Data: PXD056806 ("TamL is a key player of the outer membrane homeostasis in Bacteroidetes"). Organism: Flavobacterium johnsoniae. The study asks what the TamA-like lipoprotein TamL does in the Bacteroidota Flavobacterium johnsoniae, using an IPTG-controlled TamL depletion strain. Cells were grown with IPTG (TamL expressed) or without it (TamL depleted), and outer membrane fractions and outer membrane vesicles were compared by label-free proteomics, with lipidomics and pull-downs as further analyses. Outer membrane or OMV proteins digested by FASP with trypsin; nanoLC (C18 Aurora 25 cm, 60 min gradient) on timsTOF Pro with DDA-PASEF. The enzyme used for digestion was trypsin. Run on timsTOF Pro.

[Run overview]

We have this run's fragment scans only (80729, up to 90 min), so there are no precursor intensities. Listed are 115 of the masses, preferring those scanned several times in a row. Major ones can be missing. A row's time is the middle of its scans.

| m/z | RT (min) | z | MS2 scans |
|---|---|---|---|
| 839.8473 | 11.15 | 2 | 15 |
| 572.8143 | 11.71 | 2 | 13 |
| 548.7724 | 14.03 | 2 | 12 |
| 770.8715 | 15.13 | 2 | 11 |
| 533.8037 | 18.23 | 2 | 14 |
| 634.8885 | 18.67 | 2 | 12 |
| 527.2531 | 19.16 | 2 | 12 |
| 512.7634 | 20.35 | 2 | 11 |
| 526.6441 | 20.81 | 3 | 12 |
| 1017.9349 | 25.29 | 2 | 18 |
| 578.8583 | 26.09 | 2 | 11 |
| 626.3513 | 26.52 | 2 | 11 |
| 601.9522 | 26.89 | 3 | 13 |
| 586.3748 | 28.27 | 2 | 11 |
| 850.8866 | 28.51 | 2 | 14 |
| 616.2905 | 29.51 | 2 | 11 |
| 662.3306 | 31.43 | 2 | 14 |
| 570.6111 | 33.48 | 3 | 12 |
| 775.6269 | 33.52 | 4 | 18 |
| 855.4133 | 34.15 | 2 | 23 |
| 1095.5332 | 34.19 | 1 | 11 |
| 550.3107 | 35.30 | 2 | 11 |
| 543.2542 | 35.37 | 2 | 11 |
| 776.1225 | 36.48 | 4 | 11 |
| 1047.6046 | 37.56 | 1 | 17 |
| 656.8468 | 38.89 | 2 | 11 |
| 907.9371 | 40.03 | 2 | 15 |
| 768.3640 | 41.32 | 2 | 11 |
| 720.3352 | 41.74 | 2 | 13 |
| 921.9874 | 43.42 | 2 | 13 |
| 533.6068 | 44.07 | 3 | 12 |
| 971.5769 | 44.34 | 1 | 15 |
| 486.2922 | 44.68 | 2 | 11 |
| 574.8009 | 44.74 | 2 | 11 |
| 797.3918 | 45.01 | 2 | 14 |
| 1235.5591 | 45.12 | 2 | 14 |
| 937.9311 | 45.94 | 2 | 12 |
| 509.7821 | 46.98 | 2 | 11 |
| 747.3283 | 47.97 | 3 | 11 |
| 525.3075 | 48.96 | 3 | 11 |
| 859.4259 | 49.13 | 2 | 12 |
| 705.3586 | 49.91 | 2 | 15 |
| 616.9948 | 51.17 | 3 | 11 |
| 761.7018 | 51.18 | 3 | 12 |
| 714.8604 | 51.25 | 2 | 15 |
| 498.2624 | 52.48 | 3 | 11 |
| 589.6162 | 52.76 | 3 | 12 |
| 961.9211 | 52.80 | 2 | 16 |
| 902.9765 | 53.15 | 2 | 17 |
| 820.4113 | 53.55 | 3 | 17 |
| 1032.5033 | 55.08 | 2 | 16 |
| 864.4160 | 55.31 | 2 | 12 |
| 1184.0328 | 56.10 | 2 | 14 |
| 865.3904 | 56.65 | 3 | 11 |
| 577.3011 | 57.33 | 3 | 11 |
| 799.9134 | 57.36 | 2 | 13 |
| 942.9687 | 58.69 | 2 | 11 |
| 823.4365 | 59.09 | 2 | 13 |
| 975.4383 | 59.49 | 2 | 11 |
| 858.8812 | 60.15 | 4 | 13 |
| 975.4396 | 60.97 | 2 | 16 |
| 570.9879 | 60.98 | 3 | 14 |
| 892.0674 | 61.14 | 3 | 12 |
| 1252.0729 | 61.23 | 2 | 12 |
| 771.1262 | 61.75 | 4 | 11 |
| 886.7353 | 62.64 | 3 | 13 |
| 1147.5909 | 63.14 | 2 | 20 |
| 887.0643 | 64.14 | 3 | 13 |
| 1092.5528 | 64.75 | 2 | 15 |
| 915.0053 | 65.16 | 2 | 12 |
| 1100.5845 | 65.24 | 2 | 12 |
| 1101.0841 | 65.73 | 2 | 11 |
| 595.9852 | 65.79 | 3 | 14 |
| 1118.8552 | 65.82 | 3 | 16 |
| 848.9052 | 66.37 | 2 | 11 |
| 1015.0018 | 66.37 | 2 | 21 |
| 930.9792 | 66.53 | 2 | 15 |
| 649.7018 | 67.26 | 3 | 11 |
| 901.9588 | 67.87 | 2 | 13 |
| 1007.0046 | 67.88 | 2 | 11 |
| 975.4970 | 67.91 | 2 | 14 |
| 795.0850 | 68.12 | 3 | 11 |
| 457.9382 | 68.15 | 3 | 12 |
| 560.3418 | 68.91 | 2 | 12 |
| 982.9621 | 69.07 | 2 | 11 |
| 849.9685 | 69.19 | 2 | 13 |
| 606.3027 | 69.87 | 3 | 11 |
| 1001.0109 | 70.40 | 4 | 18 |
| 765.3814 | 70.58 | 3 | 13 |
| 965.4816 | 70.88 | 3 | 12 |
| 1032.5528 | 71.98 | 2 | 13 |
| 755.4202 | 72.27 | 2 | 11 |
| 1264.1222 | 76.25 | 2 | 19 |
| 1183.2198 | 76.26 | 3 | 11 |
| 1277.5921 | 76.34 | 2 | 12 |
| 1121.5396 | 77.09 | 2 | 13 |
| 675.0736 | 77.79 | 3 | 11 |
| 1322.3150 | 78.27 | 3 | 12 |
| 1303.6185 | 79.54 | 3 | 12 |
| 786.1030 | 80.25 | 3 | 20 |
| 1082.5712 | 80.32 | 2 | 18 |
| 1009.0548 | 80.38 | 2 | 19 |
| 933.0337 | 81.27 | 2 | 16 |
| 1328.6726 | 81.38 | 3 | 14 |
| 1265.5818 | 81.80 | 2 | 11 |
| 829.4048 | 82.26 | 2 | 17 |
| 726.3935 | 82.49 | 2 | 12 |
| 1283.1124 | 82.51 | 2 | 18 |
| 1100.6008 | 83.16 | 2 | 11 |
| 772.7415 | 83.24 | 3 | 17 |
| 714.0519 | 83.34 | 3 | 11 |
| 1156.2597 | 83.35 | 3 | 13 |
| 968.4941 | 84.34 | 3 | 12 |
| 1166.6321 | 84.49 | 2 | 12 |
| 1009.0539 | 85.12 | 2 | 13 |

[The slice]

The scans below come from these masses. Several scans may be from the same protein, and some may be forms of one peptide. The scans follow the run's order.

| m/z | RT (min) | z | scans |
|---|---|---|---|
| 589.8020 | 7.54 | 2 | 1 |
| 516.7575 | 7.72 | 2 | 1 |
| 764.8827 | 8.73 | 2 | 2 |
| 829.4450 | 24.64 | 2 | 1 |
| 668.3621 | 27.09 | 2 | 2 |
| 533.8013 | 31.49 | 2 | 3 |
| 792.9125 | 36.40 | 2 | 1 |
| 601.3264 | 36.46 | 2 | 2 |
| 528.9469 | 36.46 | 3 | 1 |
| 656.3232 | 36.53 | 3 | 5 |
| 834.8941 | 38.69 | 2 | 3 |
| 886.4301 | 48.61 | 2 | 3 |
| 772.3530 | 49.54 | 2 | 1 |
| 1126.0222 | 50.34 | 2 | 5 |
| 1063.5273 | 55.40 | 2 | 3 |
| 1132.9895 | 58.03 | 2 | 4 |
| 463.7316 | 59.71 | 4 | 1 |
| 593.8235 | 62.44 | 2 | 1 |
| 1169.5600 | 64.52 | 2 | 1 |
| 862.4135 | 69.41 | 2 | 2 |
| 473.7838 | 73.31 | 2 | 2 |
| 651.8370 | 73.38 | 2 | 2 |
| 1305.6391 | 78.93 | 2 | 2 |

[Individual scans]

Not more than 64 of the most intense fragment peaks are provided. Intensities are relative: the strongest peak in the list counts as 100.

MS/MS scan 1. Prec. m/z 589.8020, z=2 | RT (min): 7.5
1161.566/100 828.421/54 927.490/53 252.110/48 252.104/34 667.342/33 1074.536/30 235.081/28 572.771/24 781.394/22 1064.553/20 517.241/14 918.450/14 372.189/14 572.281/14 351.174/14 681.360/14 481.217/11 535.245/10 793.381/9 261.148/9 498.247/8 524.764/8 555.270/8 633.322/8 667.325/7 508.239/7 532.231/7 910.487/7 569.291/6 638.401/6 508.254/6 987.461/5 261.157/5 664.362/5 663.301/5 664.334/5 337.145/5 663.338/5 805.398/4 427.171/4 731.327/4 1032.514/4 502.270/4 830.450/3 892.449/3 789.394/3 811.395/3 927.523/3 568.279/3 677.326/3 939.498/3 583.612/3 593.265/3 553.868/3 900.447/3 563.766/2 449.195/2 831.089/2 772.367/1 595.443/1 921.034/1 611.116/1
Fragment matches:
mz,ion
261.157,y2 +NK
681.360,y5 +YKE
828.421,y6 +F
927.490,y7 +V
1064.553,y8 +H
252.110,b2 +NH
351.174,b3 +V
498.247,b4 +F
789.394,b6 +YK
918.450,b7 +E
372.189,y3-18
663.338,y5-18
664.334,y5-17
811.395,y6-17
235.081,b2-17
481.217,b4-17
772.367,b6-17
900.447,b7-18
508.239,b8-17^2+
568.279,internal FYKE
Proposed peptide: NHVFYKENK
Assignment confidence: 0.99
Runners-up: -

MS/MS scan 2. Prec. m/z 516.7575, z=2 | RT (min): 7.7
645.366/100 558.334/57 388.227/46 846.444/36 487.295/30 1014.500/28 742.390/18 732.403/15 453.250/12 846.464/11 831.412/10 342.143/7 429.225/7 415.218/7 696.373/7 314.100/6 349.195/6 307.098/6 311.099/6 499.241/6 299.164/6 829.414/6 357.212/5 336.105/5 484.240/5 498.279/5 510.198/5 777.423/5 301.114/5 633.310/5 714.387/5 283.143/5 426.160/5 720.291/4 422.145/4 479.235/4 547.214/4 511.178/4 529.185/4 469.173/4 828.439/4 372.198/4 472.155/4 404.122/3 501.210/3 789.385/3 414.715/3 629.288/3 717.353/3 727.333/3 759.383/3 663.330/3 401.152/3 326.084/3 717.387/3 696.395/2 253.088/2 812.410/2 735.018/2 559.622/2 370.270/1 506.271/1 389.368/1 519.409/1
Fragment matches:
mz,ion
388.227,y3 +VNR
487.295,y4 +V
558.334,y5 +A
645.366,y6 +S
732.403,y7 +S
846.444,y8 +N
301.114,b3 +GEN
714.387,y7-18
828.439,y8-18
829.414,y8-17
414.715,y8-18^2+
415.218,y8-17^2+
479.235,y9-18^2+
529.185,b6-17
727.333,b8-17
357.212,internal SAVV
Proposed peptide: GENSSAVVNR
Assignment confidence: 0.99
Runners-up: -

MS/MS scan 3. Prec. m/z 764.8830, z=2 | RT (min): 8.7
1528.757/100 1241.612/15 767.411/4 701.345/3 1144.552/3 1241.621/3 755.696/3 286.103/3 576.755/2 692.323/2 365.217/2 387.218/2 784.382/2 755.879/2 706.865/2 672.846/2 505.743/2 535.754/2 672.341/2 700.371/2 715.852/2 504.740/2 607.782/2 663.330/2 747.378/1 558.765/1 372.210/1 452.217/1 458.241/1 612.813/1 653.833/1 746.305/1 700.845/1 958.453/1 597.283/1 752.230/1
Fragment matches:
mz,ion
700.371,y6
958.453,y8 +EE
1144.552,y10 +SV
1241.612,y11 +P
755.879,parent-18^2+
1528.757,parent
Proposed peptide: VSTPSVEENKSHSK
Assignment confidence: 0.90
Runners-up: -

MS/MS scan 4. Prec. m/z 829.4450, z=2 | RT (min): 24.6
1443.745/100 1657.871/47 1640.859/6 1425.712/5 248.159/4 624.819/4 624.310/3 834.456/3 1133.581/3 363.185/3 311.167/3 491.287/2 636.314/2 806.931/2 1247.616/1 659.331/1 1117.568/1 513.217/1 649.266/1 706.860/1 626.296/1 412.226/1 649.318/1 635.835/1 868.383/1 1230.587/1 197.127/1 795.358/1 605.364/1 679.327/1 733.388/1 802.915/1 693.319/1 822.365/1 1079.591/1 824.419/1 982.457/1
Fragment matches:
mz,ion
248.159,y2 +TK
363.185,y3 +D
491.287,y4 +K
834.456,y7 +TEI
1133.581,y11
1247.616,y12 +N
624.310,y12^2+
1443.745,y14 +PV
824.419,b9
1230.587,y12-17
1425.712,y14-18
197.127,b2-18
1657.871,parent
Proposed peptide: TIPVNGGNATEIKDTK
Assignment confidence: 0.90
Runners-up: -

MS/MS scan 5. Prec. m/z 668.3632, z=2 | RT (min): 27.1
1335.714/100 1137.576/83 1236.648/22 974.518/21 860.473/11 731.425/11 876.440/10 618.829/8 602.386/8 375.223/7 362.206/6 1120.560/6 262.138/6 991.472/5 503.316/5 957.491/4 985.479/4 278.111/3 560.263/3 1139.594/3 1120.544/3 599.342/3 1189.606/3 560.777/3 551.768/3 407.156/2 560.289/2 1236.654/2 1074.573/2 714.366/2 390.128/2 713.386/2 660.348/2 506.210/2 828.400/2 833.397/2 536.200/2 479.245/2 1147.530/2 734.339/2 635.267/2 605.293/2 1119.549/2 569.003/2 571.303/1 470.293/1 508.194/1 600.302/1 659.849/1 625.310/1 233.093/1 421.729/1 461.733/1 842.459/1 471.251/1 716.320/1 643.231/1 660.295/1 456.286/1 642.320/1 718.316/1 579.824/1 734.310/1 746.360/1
Fragment matches:
mz,ion
262.138,y2 +DK
375.223,y3 +I
503.316,y4 +K
602.386,y5 +V
731.425,y6 +E
860.473,y7 +E
974.518,y8 +N
1137.576,y9 +Y
1236.648,y10 +V
618.829,y10^2+
362.206,b3 +VVY
605.293,b5 +NE
734.339,b6 +E
833.397,b7 +V
1074.573,b9 +KI
1189.606,b10 +D
842.459,y7-18
421.729,y7-18^2+
957.491,y8-17
479.245,y8-17^2+
1119.549,y9-18
1120.560,y9-17
560.289,y9-18^2+
560.777,y9-17^2+
716.320,b6-18
659.849,parent-17^2+
1335.714,parent
278.111,internal YN
407.156,internal YNE
470.293,internal EVKI
536.200,internal YNEE
660.348,parent-17^2+ iso1
Proposed peptide: VVYNEEVKIDK
Assignment confidence: 0.99
Runners-up: -

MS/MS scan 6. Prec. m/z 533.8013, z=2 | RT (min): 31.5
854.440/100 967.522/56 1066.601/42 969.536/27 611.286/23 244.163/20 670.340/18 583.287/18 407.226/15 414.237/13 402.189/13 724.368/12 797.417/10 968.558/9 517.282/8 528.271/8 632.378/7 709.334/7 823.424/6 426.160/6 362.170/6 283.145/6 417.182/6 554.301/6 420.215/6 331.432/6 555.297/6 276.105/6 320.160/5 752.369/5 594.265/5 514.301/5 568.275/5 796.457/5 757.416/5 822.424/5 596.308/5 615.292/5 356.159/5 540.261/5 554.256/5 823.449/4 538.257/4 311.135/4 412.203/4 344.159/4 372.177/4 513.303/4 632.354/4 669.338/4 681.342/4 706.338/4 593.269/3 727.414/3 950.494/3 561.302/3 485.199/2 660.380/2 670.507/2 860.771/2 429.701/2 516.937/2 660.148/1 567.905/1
Fragment matches:
mz,ion
244.163,y2 +PK
407.226,y3 +Y
554.301,y4 +F
797.417,y6 +KD
854.440,y7 +G
967.522,y8 +L
513.303,b5
660.380,b6 +F
823.424,b7 +Y
950.494,y8-17
632.378,a6
414.237,internal LGKD
554.256,internal KDFY
Proposed peptide: VLGKDFYPK
Assignment confidence: 0.99
Runners-up: -

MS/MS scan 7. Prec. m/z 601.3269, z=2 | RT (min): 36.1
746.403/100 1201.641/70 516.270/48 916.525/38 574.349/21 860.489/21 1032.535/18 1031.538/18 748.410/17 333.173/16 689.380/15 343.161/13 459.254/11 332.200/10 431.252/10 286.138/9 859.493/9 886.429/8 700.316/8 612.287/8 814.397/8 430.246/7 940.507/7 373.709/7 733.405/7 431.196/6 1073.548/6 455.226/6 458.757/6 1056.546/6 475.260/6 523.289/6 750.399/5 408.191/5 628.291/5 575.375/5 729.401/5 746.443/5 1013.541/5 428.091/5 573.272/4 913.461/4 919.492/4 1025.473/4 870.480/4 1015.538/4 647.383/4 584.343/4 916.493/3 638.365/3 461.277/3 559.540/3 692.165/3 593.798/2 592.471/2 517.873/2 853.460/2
Fragment matches:
mz,ion
333.173,y3 +ADK
461.277,y4 +K
574.349,y5 +L
689.380,y6 +D
746.403,y7 +G
373.709,y7^2+
859.493,y8 +I
430.246,y8^2+
458.757,y9^2+ +G
1031.538,y10 +D
516.270,y10^2+
286.138,b3 +GID
343.161,b4 +G
628.291,b7 +IGD
940.507,b10 +LKA
1201.641,parent
1032.535,y10 iso1
Proposed peptide: GIDGIGDLKADK
Assignment confidence: 0.99
Runners-up: -

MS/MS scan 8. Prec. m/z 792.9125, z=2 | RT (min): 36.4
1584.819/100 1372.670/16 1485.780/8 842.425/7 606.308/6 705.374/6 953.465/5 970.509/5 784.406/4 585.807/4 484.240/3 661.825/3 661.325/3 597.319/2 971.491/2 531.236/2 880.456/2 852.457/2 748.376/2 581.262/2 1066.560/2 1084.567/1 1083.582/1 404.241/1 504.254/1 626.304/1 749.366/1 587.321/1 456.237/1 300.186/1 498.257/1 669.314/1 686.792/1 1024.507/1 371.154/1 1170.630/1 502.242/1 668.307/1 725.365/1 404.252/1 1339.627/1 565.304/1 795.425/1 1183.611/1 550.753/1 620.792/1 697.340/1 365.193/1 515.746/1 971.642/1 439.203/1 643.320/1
Fragment matches:
mz,ion
404.252,y4
606.308,y6 +SD
705.374,y7 +V
842.425,y8 +H
970.509,y9 +Q
1083.582,y10 +I
1170.630,y11 +S
585.807,y11^2+
643.320,y12^2+ +D
1372.670,y13 +S
1485.780,y14 +L
300.186,b3 +VLS
502.242,b5 +DS
880.456,b8 +IQH
1066.560,b10 +VS
1339.627,b13 +DSA
953.465,y9-17
484.240,b5-18
597.319,b6-18
626.304,b12-17^2+
661.325,b13-18^2+
661.825,b13-17^2+
852.457,a8
784.406,parent-17^2+
1584.819,parent
365.193,internal QHV
Proposed peptide: VLSDSIQHVSDSAVK
Assignment confidence: 0.99
Runners-up: -

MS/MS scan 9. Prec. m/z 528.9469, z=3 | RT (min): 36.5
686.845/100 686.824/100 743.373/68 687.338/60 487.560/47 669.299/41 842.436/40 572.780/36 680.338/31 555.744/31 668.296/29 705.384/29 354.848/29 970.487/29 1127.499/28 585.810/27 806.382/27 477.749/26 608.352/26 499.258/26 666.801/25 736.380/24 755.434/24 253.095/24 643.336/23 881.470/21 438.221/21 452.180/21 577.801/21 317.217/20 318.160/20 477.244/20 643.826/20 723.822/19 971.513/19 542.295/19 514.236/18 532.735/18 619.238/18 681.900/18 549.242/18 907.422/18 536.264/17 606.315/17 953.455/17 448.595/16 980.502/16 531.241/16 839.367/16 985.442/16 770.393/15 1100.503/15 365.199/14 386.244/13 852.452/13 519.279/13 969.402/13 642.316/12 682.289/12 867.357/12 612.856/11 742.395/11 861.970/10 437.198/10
Same neutral mass as scan 8, in a different charge state and at about the same time. Recurring here: scan 8's y6, y7, y8, y9 and y11^2+.
Fragment matches:
mz,ion
317.217,y3 +AVK
519.279,y5 +DS
606.315,y6 +S
705.384,y7 +V
842.436,y8 +H
970.487,y9 +Q
542.295,y10^2+ +I
585.810,y11^2+ +S
686.845,y13^2+ +SD
743.373,y14^2+ +L
386.244,y4-18
953.455,y9-17
477.244,y9-17^2+
Proposed peptide: VLSDSIQHVSDSAVK
Assignment confidence: 0.99
Runners-up: -

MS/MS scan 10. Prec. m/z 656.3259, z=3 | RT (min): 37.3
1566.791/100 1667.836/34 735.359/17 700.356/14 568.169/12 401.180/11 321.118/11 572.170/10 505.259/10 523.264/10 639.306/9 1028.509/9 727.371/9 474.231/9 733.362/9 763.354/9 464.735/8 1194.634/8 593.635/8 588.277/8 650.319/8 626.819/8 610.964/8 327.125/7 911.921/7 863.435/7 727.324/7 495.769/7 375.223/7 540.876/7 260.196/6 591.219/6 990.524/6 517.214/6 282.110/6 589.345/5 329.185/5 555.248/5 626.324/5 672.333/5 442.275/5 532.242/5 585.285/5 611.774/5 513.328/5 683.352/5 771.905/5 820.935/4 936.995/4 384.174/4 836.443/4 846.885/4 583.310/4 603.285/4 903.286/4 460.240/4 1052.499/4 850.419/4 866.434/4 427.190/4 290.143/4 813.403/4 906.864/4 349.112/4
Fragment matches:
mz,ion
290.143,y2 +DR
474.231,y4 +PS
866.434,y7 +TYK
1194.634,y10 +TQV
626.324,y11^2+ +G
735.359,y13^2+ +AF
1566.791,y14 +P
1667.836,y15 +T
401.180,b4
650.319,parent-18^3+
329.185,internal TQV
Proposed peptide: GNQTPAFGTQVTYKPSDR
Assignment confidence: 0.90
Runners-up: -

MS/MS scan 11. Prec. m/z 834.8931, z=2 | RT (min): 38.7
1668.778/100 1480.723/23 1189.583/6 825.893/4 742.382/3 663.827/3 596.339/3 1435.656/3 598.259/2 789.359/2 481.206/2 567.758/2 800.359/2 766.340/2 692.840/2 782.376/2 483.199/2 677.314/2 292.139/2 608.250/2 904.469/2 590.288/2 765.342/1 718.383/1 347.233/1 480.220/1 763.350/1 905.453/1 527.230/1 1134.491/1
Fragment matches:
mz,ion
347.233,y3 +ISK
718.383,y6 +NEQ
904.469,y7 +W
1189.583,y10 +GVE
663.827,y11^2+ +H
1480.723,y13 +PG
765.342,b8
1435.656,b13
825.893,parent-18^2+
Proposed peptide: GMPGHGVEWNEQISK
Assignment confidence: 0.99
Runners-up: -

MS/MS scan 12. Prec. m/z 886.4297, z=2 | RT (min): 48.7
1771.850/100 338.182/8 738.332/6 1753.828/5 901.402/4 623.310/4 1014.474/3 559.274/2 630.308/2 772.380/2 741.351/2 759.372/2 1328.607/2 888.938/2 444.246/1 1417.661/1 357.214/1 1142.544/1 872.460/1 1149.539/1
Fragment matches:
mz,ion
338.182,y2 +YR
623.310,y5 +GLD
738.332,y6 +D
901.402,y7 +Y
1014.474,y8 +I
1142.544,y9 +Q
1328.607,y11 +DA
772.380,y13^2+ +KS
357.214,b3 +LDK
444.246,b4 +S
559.274,b5 +D
630.308,b6 +A
1149.539,b10
741.351,b7-17
1417.661,b13-17
1771.850,parent
Proposed peptide: LDKSDAQIYDGLDYR
Assignment confidence: 0.99
Runners-up: -

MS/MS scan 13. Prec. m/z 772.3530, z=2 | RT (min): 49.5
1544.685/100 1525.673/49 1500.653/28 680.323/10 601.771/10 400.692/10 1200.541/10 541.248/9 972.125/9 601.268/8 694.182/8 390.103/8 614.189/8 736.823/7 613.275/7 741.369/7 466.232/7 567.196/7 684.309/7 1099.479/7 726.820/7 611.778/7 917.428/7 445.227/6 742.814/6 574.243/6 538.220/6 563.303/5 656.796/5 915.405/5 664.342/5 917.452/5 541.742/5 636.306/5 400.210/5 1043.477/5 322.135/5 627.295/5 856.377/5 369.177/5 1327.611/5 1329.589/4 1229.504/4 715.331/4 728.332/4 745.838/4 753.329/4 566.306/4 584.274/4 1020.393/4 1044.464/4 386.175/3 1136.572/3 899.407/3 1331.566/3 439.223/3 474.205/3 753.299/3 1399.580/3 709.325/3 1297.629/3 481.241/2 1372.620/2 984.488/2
Fragment matches:
mz,ion
627.295,y4
728.332,y5 +T
1099.479,y9
1200.541,y10 +T
1329.589,y11 +E
445.227,b4
917.428,b9
664.342,y5-64
541.248,y9-18^2+
541.742,y9-17^2+
613.275,b6-18
899.407,b9-18
Proposed peptide: TIETGEGQTFWM(+15.99)K
Assignment confidence: 0.90
Runners-up: -

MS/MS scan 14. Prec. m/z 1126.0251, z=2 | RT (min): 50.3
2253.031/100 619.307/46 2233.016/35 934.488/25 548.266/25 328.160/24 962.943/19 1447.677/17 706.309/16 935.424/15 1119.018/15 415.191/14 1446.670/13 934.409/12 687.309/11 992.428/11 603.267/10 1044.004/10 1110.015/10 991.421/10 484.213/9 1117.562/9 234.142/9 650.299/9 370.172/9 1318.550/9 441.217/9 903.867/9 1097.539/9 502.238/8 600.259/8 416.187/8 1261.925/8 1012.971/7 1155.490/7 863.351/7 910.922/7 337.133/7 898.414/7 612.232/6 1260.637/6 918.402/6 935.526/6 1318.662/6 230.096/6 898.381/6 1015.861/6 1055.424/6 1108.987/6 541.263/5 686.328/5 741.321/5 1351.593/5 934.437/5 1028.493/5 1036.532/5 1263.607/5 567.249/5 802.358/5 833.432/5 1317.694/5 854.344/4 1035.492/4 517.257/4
Fragment matches:
mz,ion
234.142,y2 +SK
548.266,y5 +DAQ
619.307,y6 +A
833.432,y8 +TL
934.488,y9 +T
1097.539,y10 +Y
1446.670,y13 +EGY
328.160,b3 +NNV
415.191,b4 +S
603.267,b6 +ST
934.409,b9 +TTE
991.421,b10 +G
484.213,b5-18
992.428,b10 iso1
1447.677,y13 iso1
Proposed peptide: NNVSSTTTEGYYTTLADAQSK
Assignment confidence: 0.99
Runners-up: -

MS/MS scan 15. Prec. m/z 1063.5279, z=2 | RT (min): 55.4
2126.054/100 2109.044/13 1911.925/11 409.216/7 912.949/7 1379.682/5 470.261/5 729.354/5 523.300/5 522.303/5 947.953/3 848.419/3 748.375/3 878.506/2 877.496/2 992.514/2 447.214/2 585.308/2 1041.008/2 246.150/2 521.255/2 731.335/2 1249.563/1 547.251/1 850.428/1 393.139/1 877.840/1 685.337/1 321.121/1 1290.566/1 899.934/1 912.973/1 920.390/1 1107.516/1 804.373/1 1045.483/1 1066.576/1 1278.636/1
Fragment matches:
mz,ion
409.216,y3 +YAR
522.303,y4 +I
877.496,y7 +NQI
992.514,y8 +D
1278.636,y11 +NTA
1379.682,y12 +T
912.949,y16^2+
1911.925,y17 +S
470.261,b5
848.419,b8 +NYT
1249.563,b12
947.953,y17-17^2+
729.354,b7-18
1045.483,b10-18
2126.054,parent
547.251,internal PANYT
878.506,y7 iso1
Proposed peptide: ITSPANYTNTADNQIIYAR
Assignment confidence: 0.99
Runners-up: -

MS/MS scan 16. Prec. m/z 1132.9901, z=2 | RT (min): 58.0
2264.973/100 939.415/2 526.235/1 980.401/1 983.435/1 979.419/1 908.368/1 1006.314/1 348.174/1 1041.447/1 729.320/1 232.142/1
Fragment matches:
mz,ion
232.142,y2 +GR
908.368,y8
526.235,b5
2264.973,parent
Proposed peptide: MAVSHAEAGADFVAPSDMMDGR
Assignment confidence: 0.60
Runners-up: -

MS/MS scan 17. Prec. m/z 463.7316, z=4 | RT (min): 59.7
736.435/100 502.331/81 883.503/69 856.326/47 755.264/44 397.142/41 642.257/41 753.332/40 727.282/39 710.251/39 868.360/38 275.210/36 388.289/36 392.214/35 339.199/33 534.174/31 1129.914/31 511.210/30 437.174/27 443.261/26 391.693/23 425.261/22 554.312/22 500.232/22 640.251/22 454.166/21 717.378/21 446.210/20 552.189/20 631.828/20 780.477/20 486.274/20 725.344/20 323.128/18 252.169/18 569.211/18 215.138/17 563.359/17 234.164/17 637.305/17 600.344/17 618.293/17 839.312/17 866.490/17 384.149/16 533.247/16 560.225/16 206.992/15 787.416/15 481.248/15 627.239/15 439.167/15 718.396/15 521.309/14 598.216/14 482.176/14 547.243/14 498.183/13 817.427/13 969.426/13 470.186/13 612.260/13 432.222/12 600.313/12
Fragment matches:
mz,ion
275.210,y2 +KK
388.289,y3 +L
502.331,y4 +N
736.435,y6 +SF
883.503,y7 +F
727.282,b7
856.326,b8 +E
969.426,b9 +I
866.490,y7-17
554.312,y9-18^2+
710.251,b7-17
839.312,b8-17
Proposed peptide: TDMNHAGEIFSFNLKK
Assignment confidence: 0.90
Runners-up: -

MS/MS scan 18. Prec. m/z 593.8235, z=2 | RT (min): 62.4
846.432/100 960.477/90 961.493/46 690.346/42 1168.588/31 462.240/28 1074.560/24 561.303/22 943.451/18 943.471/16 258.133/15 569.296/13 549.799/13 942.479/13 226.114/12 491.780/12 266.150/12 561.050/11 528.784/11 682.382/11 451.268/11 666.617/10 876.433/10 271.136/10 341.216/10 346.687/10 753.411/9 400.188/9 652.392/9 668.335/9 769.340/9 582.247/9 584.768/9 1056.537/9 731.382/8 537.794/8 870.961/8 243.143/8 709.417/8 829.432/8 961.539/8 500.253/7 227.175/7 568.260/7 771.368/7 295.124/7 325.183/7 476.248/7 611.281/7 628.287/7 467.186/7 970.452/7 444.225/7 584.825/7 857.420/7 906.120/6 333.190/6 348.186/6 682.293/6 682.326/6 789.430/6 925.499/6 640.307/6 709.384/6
Fragment matches:
mz,ion
333.190,y2 +WK
462.240,y3 +E
561.303,y4 +V
690.346,y5 +E
846.432,y7 +GV
960.477,y8 +N
227.175,b2 +LL
341.216,b3 +N
444.225,y3-18
942.479,y8-18
943.451,y8-17
1056.537,y9-17
584.825,parent-18^2+
Proposed peptide: LLNGVEVEWK
Assignment confidence: 0.99
Runners-up: -

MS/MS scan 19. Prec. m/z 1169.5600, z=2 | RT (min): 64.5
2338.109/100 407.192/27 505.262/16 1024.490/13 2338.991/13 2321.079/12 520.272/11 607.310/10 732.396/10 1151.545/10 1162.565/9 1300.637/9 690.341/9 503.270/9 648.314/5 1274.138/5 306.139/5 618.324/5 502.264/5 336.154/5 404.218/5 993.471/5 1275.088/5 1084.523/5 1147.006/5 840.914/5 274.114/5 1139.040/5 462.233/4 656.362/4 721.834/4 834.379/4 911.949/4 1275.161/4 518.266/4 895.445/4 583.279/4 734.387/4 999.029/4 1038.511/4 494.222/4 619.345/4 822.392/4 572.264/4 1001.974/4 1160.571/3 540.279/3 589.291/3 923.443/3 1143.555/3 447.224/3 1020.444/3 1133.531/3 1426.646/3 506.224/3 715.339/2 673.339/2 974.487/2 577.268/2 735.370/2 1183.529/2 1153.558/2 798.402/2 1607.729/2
Fragment matches:
mz,ion
505.262,y4
732.396,y6 +NL
895.445,y7 +Y
1024.490,y8 +E
1300.637,y10 +IY
1001.974,y17^2+
336.154,b3 +TAY
407.192,b4 +A
520.272,b5 +I
607.310,b6 +S
822.392,b8 +TN
923.443,b9 +T
1151.545,b11 +DI
993.471,y17-17^2+
502.264,b5-18
589.291,b6-18
690.341,b7-18
1020.444,b10-18
1133.531,b11-18
1426.646,b13-17
1160.571,parent-18^2+
2338.109,parent
Proposed peptide: TAYAISTNTDIYEYNLETQK
Assignment confidence: 0.99
Runners-up: -

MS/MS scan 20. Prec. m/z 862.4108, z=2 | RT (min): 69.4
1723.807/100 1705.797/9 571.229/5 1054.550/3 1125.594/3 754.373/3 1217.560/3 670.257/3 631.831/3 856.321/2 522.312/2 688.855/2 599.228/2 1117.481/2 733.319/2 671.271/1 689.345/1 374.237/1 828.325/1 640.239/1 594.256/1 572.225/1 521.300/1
Fragment matches:
mz,ion
374.237,y3 +NLK
521.300,y4 +F
1054.550,y9
1125.594,y10 +A
631.831,y11^2+ +H
688.855,y12^2+ +N
754.373,y13^2+ +M
599.228,b5
670.257,b6 +A
856.321,b8 +GE
571.229,a5
828.325,a8
1723.807,parent
Proposed peptide: TDMNHAGEIFSFNLK
Assignment confidence: 0.99
Runners-up: -

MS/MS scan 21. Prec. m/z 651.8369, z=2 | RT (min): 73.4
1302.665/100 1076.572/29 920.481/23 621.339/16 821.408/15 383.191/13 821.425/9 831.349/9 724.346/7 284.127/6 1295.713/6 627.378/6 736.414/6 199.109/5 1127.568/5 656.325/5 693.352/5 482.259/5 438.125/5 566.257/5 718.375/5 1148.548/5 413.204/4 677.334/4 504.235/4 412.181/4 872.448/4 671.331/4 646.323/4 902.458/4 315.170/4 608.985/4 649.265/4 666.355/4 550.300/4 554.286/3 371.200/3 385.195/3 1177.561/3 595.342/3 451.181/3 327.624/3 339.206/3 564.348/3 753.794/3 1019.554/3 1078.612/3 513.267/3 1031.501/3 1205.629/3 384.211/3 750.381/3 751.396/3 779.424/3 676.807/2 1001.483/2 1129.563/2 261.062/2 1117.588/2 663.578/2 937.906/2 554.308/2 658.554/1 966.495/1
Fragment matches:
mz,ion
550.300,y4
621.339,y5 +A
750.381,y6 +E
821.408,y7 +A
920.481,y8 +V
1019.554,y9 +V
1076.572,y10 +G
1205.629,y11 +E
284.127,b3 +PEG
383.191,b4 +V
482.259,b5 +V
902.458,y8-18
199.109,a2
1302.665,parent
Proposed peptide: PEGVVAEAFIDR
Assignment confidence: 0.99
Runners-up: -

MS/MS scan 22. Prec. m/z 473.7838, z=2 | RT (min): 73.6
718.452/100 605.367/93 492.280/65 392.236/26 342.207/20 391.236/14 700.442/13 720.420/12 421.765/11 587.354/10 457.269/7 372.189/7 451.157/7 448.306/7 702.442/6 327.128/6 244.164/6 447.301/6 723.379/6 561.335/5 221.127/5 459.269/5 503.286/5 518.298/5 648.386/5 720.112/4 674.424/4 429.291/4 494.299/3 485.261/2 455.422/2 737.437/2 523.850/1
Fragment matches:
mz,ion
244.164,y2 +PK
391.236,y3 +F
492.280,y4 +T
605.367,y5 +L
718.452,y6 +L
342.207,b3 +DLL
587.354,y5-18
700.442,y6-18
Proposed peptide: DLLLTFPK
Assignment confidence: 0.99
Runners-up: -

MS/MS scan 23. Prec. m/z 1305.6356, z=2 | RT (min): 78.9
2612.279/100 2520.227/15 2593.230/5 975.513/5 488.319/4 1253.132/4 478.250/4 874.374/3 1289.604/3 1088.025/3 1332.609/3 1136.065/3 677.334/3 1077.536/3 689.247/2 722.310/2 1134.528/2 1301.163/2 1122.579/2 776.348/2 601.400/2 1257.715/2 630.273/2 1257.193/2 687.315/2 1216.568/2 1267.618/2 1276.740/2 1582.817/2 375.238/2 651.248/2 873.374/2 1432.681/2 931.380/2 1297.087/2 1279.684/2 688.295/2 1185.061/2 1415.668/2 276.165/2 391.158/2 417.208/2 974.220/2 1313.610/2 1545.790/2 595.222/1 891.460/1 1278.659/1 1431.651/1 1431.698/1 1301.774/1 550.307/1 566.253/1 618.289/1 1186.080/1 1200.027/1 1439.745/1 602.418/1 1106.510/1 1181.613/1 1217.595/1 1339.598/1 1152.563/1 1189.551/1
Fragment matches:
mz,ion
276.165,y2 +TR
375.238,y3 +V
488.319,y4 +I
601.400,y5 +I
975.513,y9
1122.579,y10 +F
1278.659,y12 +VG
1077.536,y20^2+
1134.528,y21^2+ +N
1185.061,y22^2+ +T
776.348,b7
1332.609,b12
1431.698,b13 +V
873.374,b8-18
874.374,b8-17
Proposed peptide: QLTNGDFDVNDLVGFSGDDIIVTR
Assignment confidence: 0.99
Runners-up: -

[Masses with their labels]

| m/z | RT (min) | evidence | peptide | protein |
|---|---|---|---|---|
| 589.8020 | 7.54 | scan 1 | NHVFYKENK | Peptidase S9, prolyl oligopeptidase active site domain protein (A5FM97) |
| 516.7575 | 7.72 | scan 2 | GENSSAVVNR | Cobalt-zinc-cadmium resistance protein CzcA (A0A1M5MNE7) |
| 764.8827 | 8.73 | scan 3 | VSTPSVEENKSHSK | Peptidase S9, prolyl oligopeptidase active site domain protein (A5FM97) |
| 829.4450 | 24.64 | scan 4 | TIPVNGGNATEIKDTK | Peptidase S9, prolyl oligopeptidase active site domain protein (A5FM97) |
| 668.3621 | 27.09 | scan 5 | VVYNEEVKIDK | Peptidase S9, prolyl oligopeptidase active site domain protein (A5FM97) |
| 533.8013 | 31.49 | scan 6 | VLGKDFYPK | Peptidase S9, prolyl oligopeptidase active site domain protein (A5FM97) |
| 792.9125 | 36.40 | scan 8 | VLSDSIQHVSDSAVK | Restriction modification system DNA specificity domain protein (A5FBL2) |
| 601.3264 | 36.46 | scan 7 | GIDGIGDLKADK | Cobalt-zinc-cadmium resistance protein CzcA (A0A1M5MNE7) |
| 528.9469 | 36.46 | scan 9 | VLSDSIQHVSDSAVK | Restriction modification system DNA specificity domain protein (A5FBL2) |
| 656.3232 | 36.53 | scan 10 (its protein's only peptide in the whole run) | GNQTPAFGTQVTYKPSDR | Putative beta-barrel porin-2, OmpL-like. bbp2 (A0A1M5U5X5) (rests on one peptide) |
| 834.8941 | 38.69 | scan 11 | GMPGHGVEWNEQISK | Peptidase S9, prolyl oligopeptidase active site domain protein (A5FM97) |
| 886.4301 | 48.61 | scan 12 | LDKSDAQIYDGLDYR | Peptidase S9, prolyl oligopeptidase active site domain protein (A5FM97) |
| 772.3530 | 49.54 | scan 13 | TIETGEGQTFWM(+15.99)K | Thioesterase (A0A1M5KQW3) |
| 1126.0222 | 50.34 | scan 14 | NNVSSTTTEGYYTTLADAQSK | T9SS type B sorting domain-containing protein (A5FA40) |
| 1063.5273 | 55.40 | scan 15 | ITSPANYTNTADNQIIYAR | T9SS type B sorting domain-containing protein (A5FA40) |
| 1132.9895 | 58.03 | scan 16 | MAVSHAEAGADFVAPSDMMDGR (uncertain) | Delta-aminolevulinic acid dehydratase (A0A1M5RFL4), if the peptide is right |
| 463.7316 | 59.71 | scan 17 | TDMNHAGEIFSFNLKK | Peptidase S9, prolyl oligopeptidase active site domain protein (A5FM97) |
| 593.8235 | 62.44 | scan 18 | LLNGVEVEWK | Restriction modification system DNA specificity domain protein (A5FBL2) |
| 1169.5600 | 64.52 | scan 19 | TAYAISTNTDIYEYNLETQK | Peptidase S9, prolyl oligopeptidase active site domain protein (A5FM97) |
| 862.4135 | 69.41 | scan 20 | TDMNHAGEIFSFNLK | Peptidase S9, prolyl oligopeptidase active site domain protein (A5FM97) |
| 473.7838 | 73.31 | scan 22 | DLLLTFPK | Restriction modification system DNA specificity domain protein (A5FBL2) |
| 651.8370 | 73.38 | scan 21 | PEGVVAEAFIDR | Cobalt-zinc-cadmium resistance protein CzcA (A0A1M5MNE7) |
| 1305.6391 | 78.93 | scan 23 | QLTNGDFDVNDLVGFSGDDIIVTR | Peptidase S9, prolyl oligopeptidase active site domain protein (A5FM97) |

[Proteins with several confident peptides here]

- Scans 1, 3, 4, 5, 6, 11, 12, 17, 19, 20 and 23: 11 peptides of Peptidase S9, prolyl oligopeptidase active site domain protein (Fjoh_0636, A5FM97). These scans cover residues 49-62, 65-80, 95-129, 140-148, 194-213, 313-352 and 444-458 of its 633 residues.
- Scans 2, 7 and 21: 3 peptides of Cobalt-zinc-cadmium resistance protein CzcA (SAMN05444388_104237, A0A1M5MNE7). These scans cover residues 297-306, 319-330 and 709-720 of its 1039 residues.
- Scans 8, 9, 18 and 22: 3 peptides of Restriction modification system DNA specificity domain protein (Fjoh_4394, A5FBL2). These scans cover residues 7-16, 57-71 and 403-410 of its 414 residues.
- Scans 14 and 15: 2 peptides of T9SS type B sorting domain-containing protein (Fjoh_4934, A5FA40). These scans cover residues 389-409 and 413-431 of its 774 residues.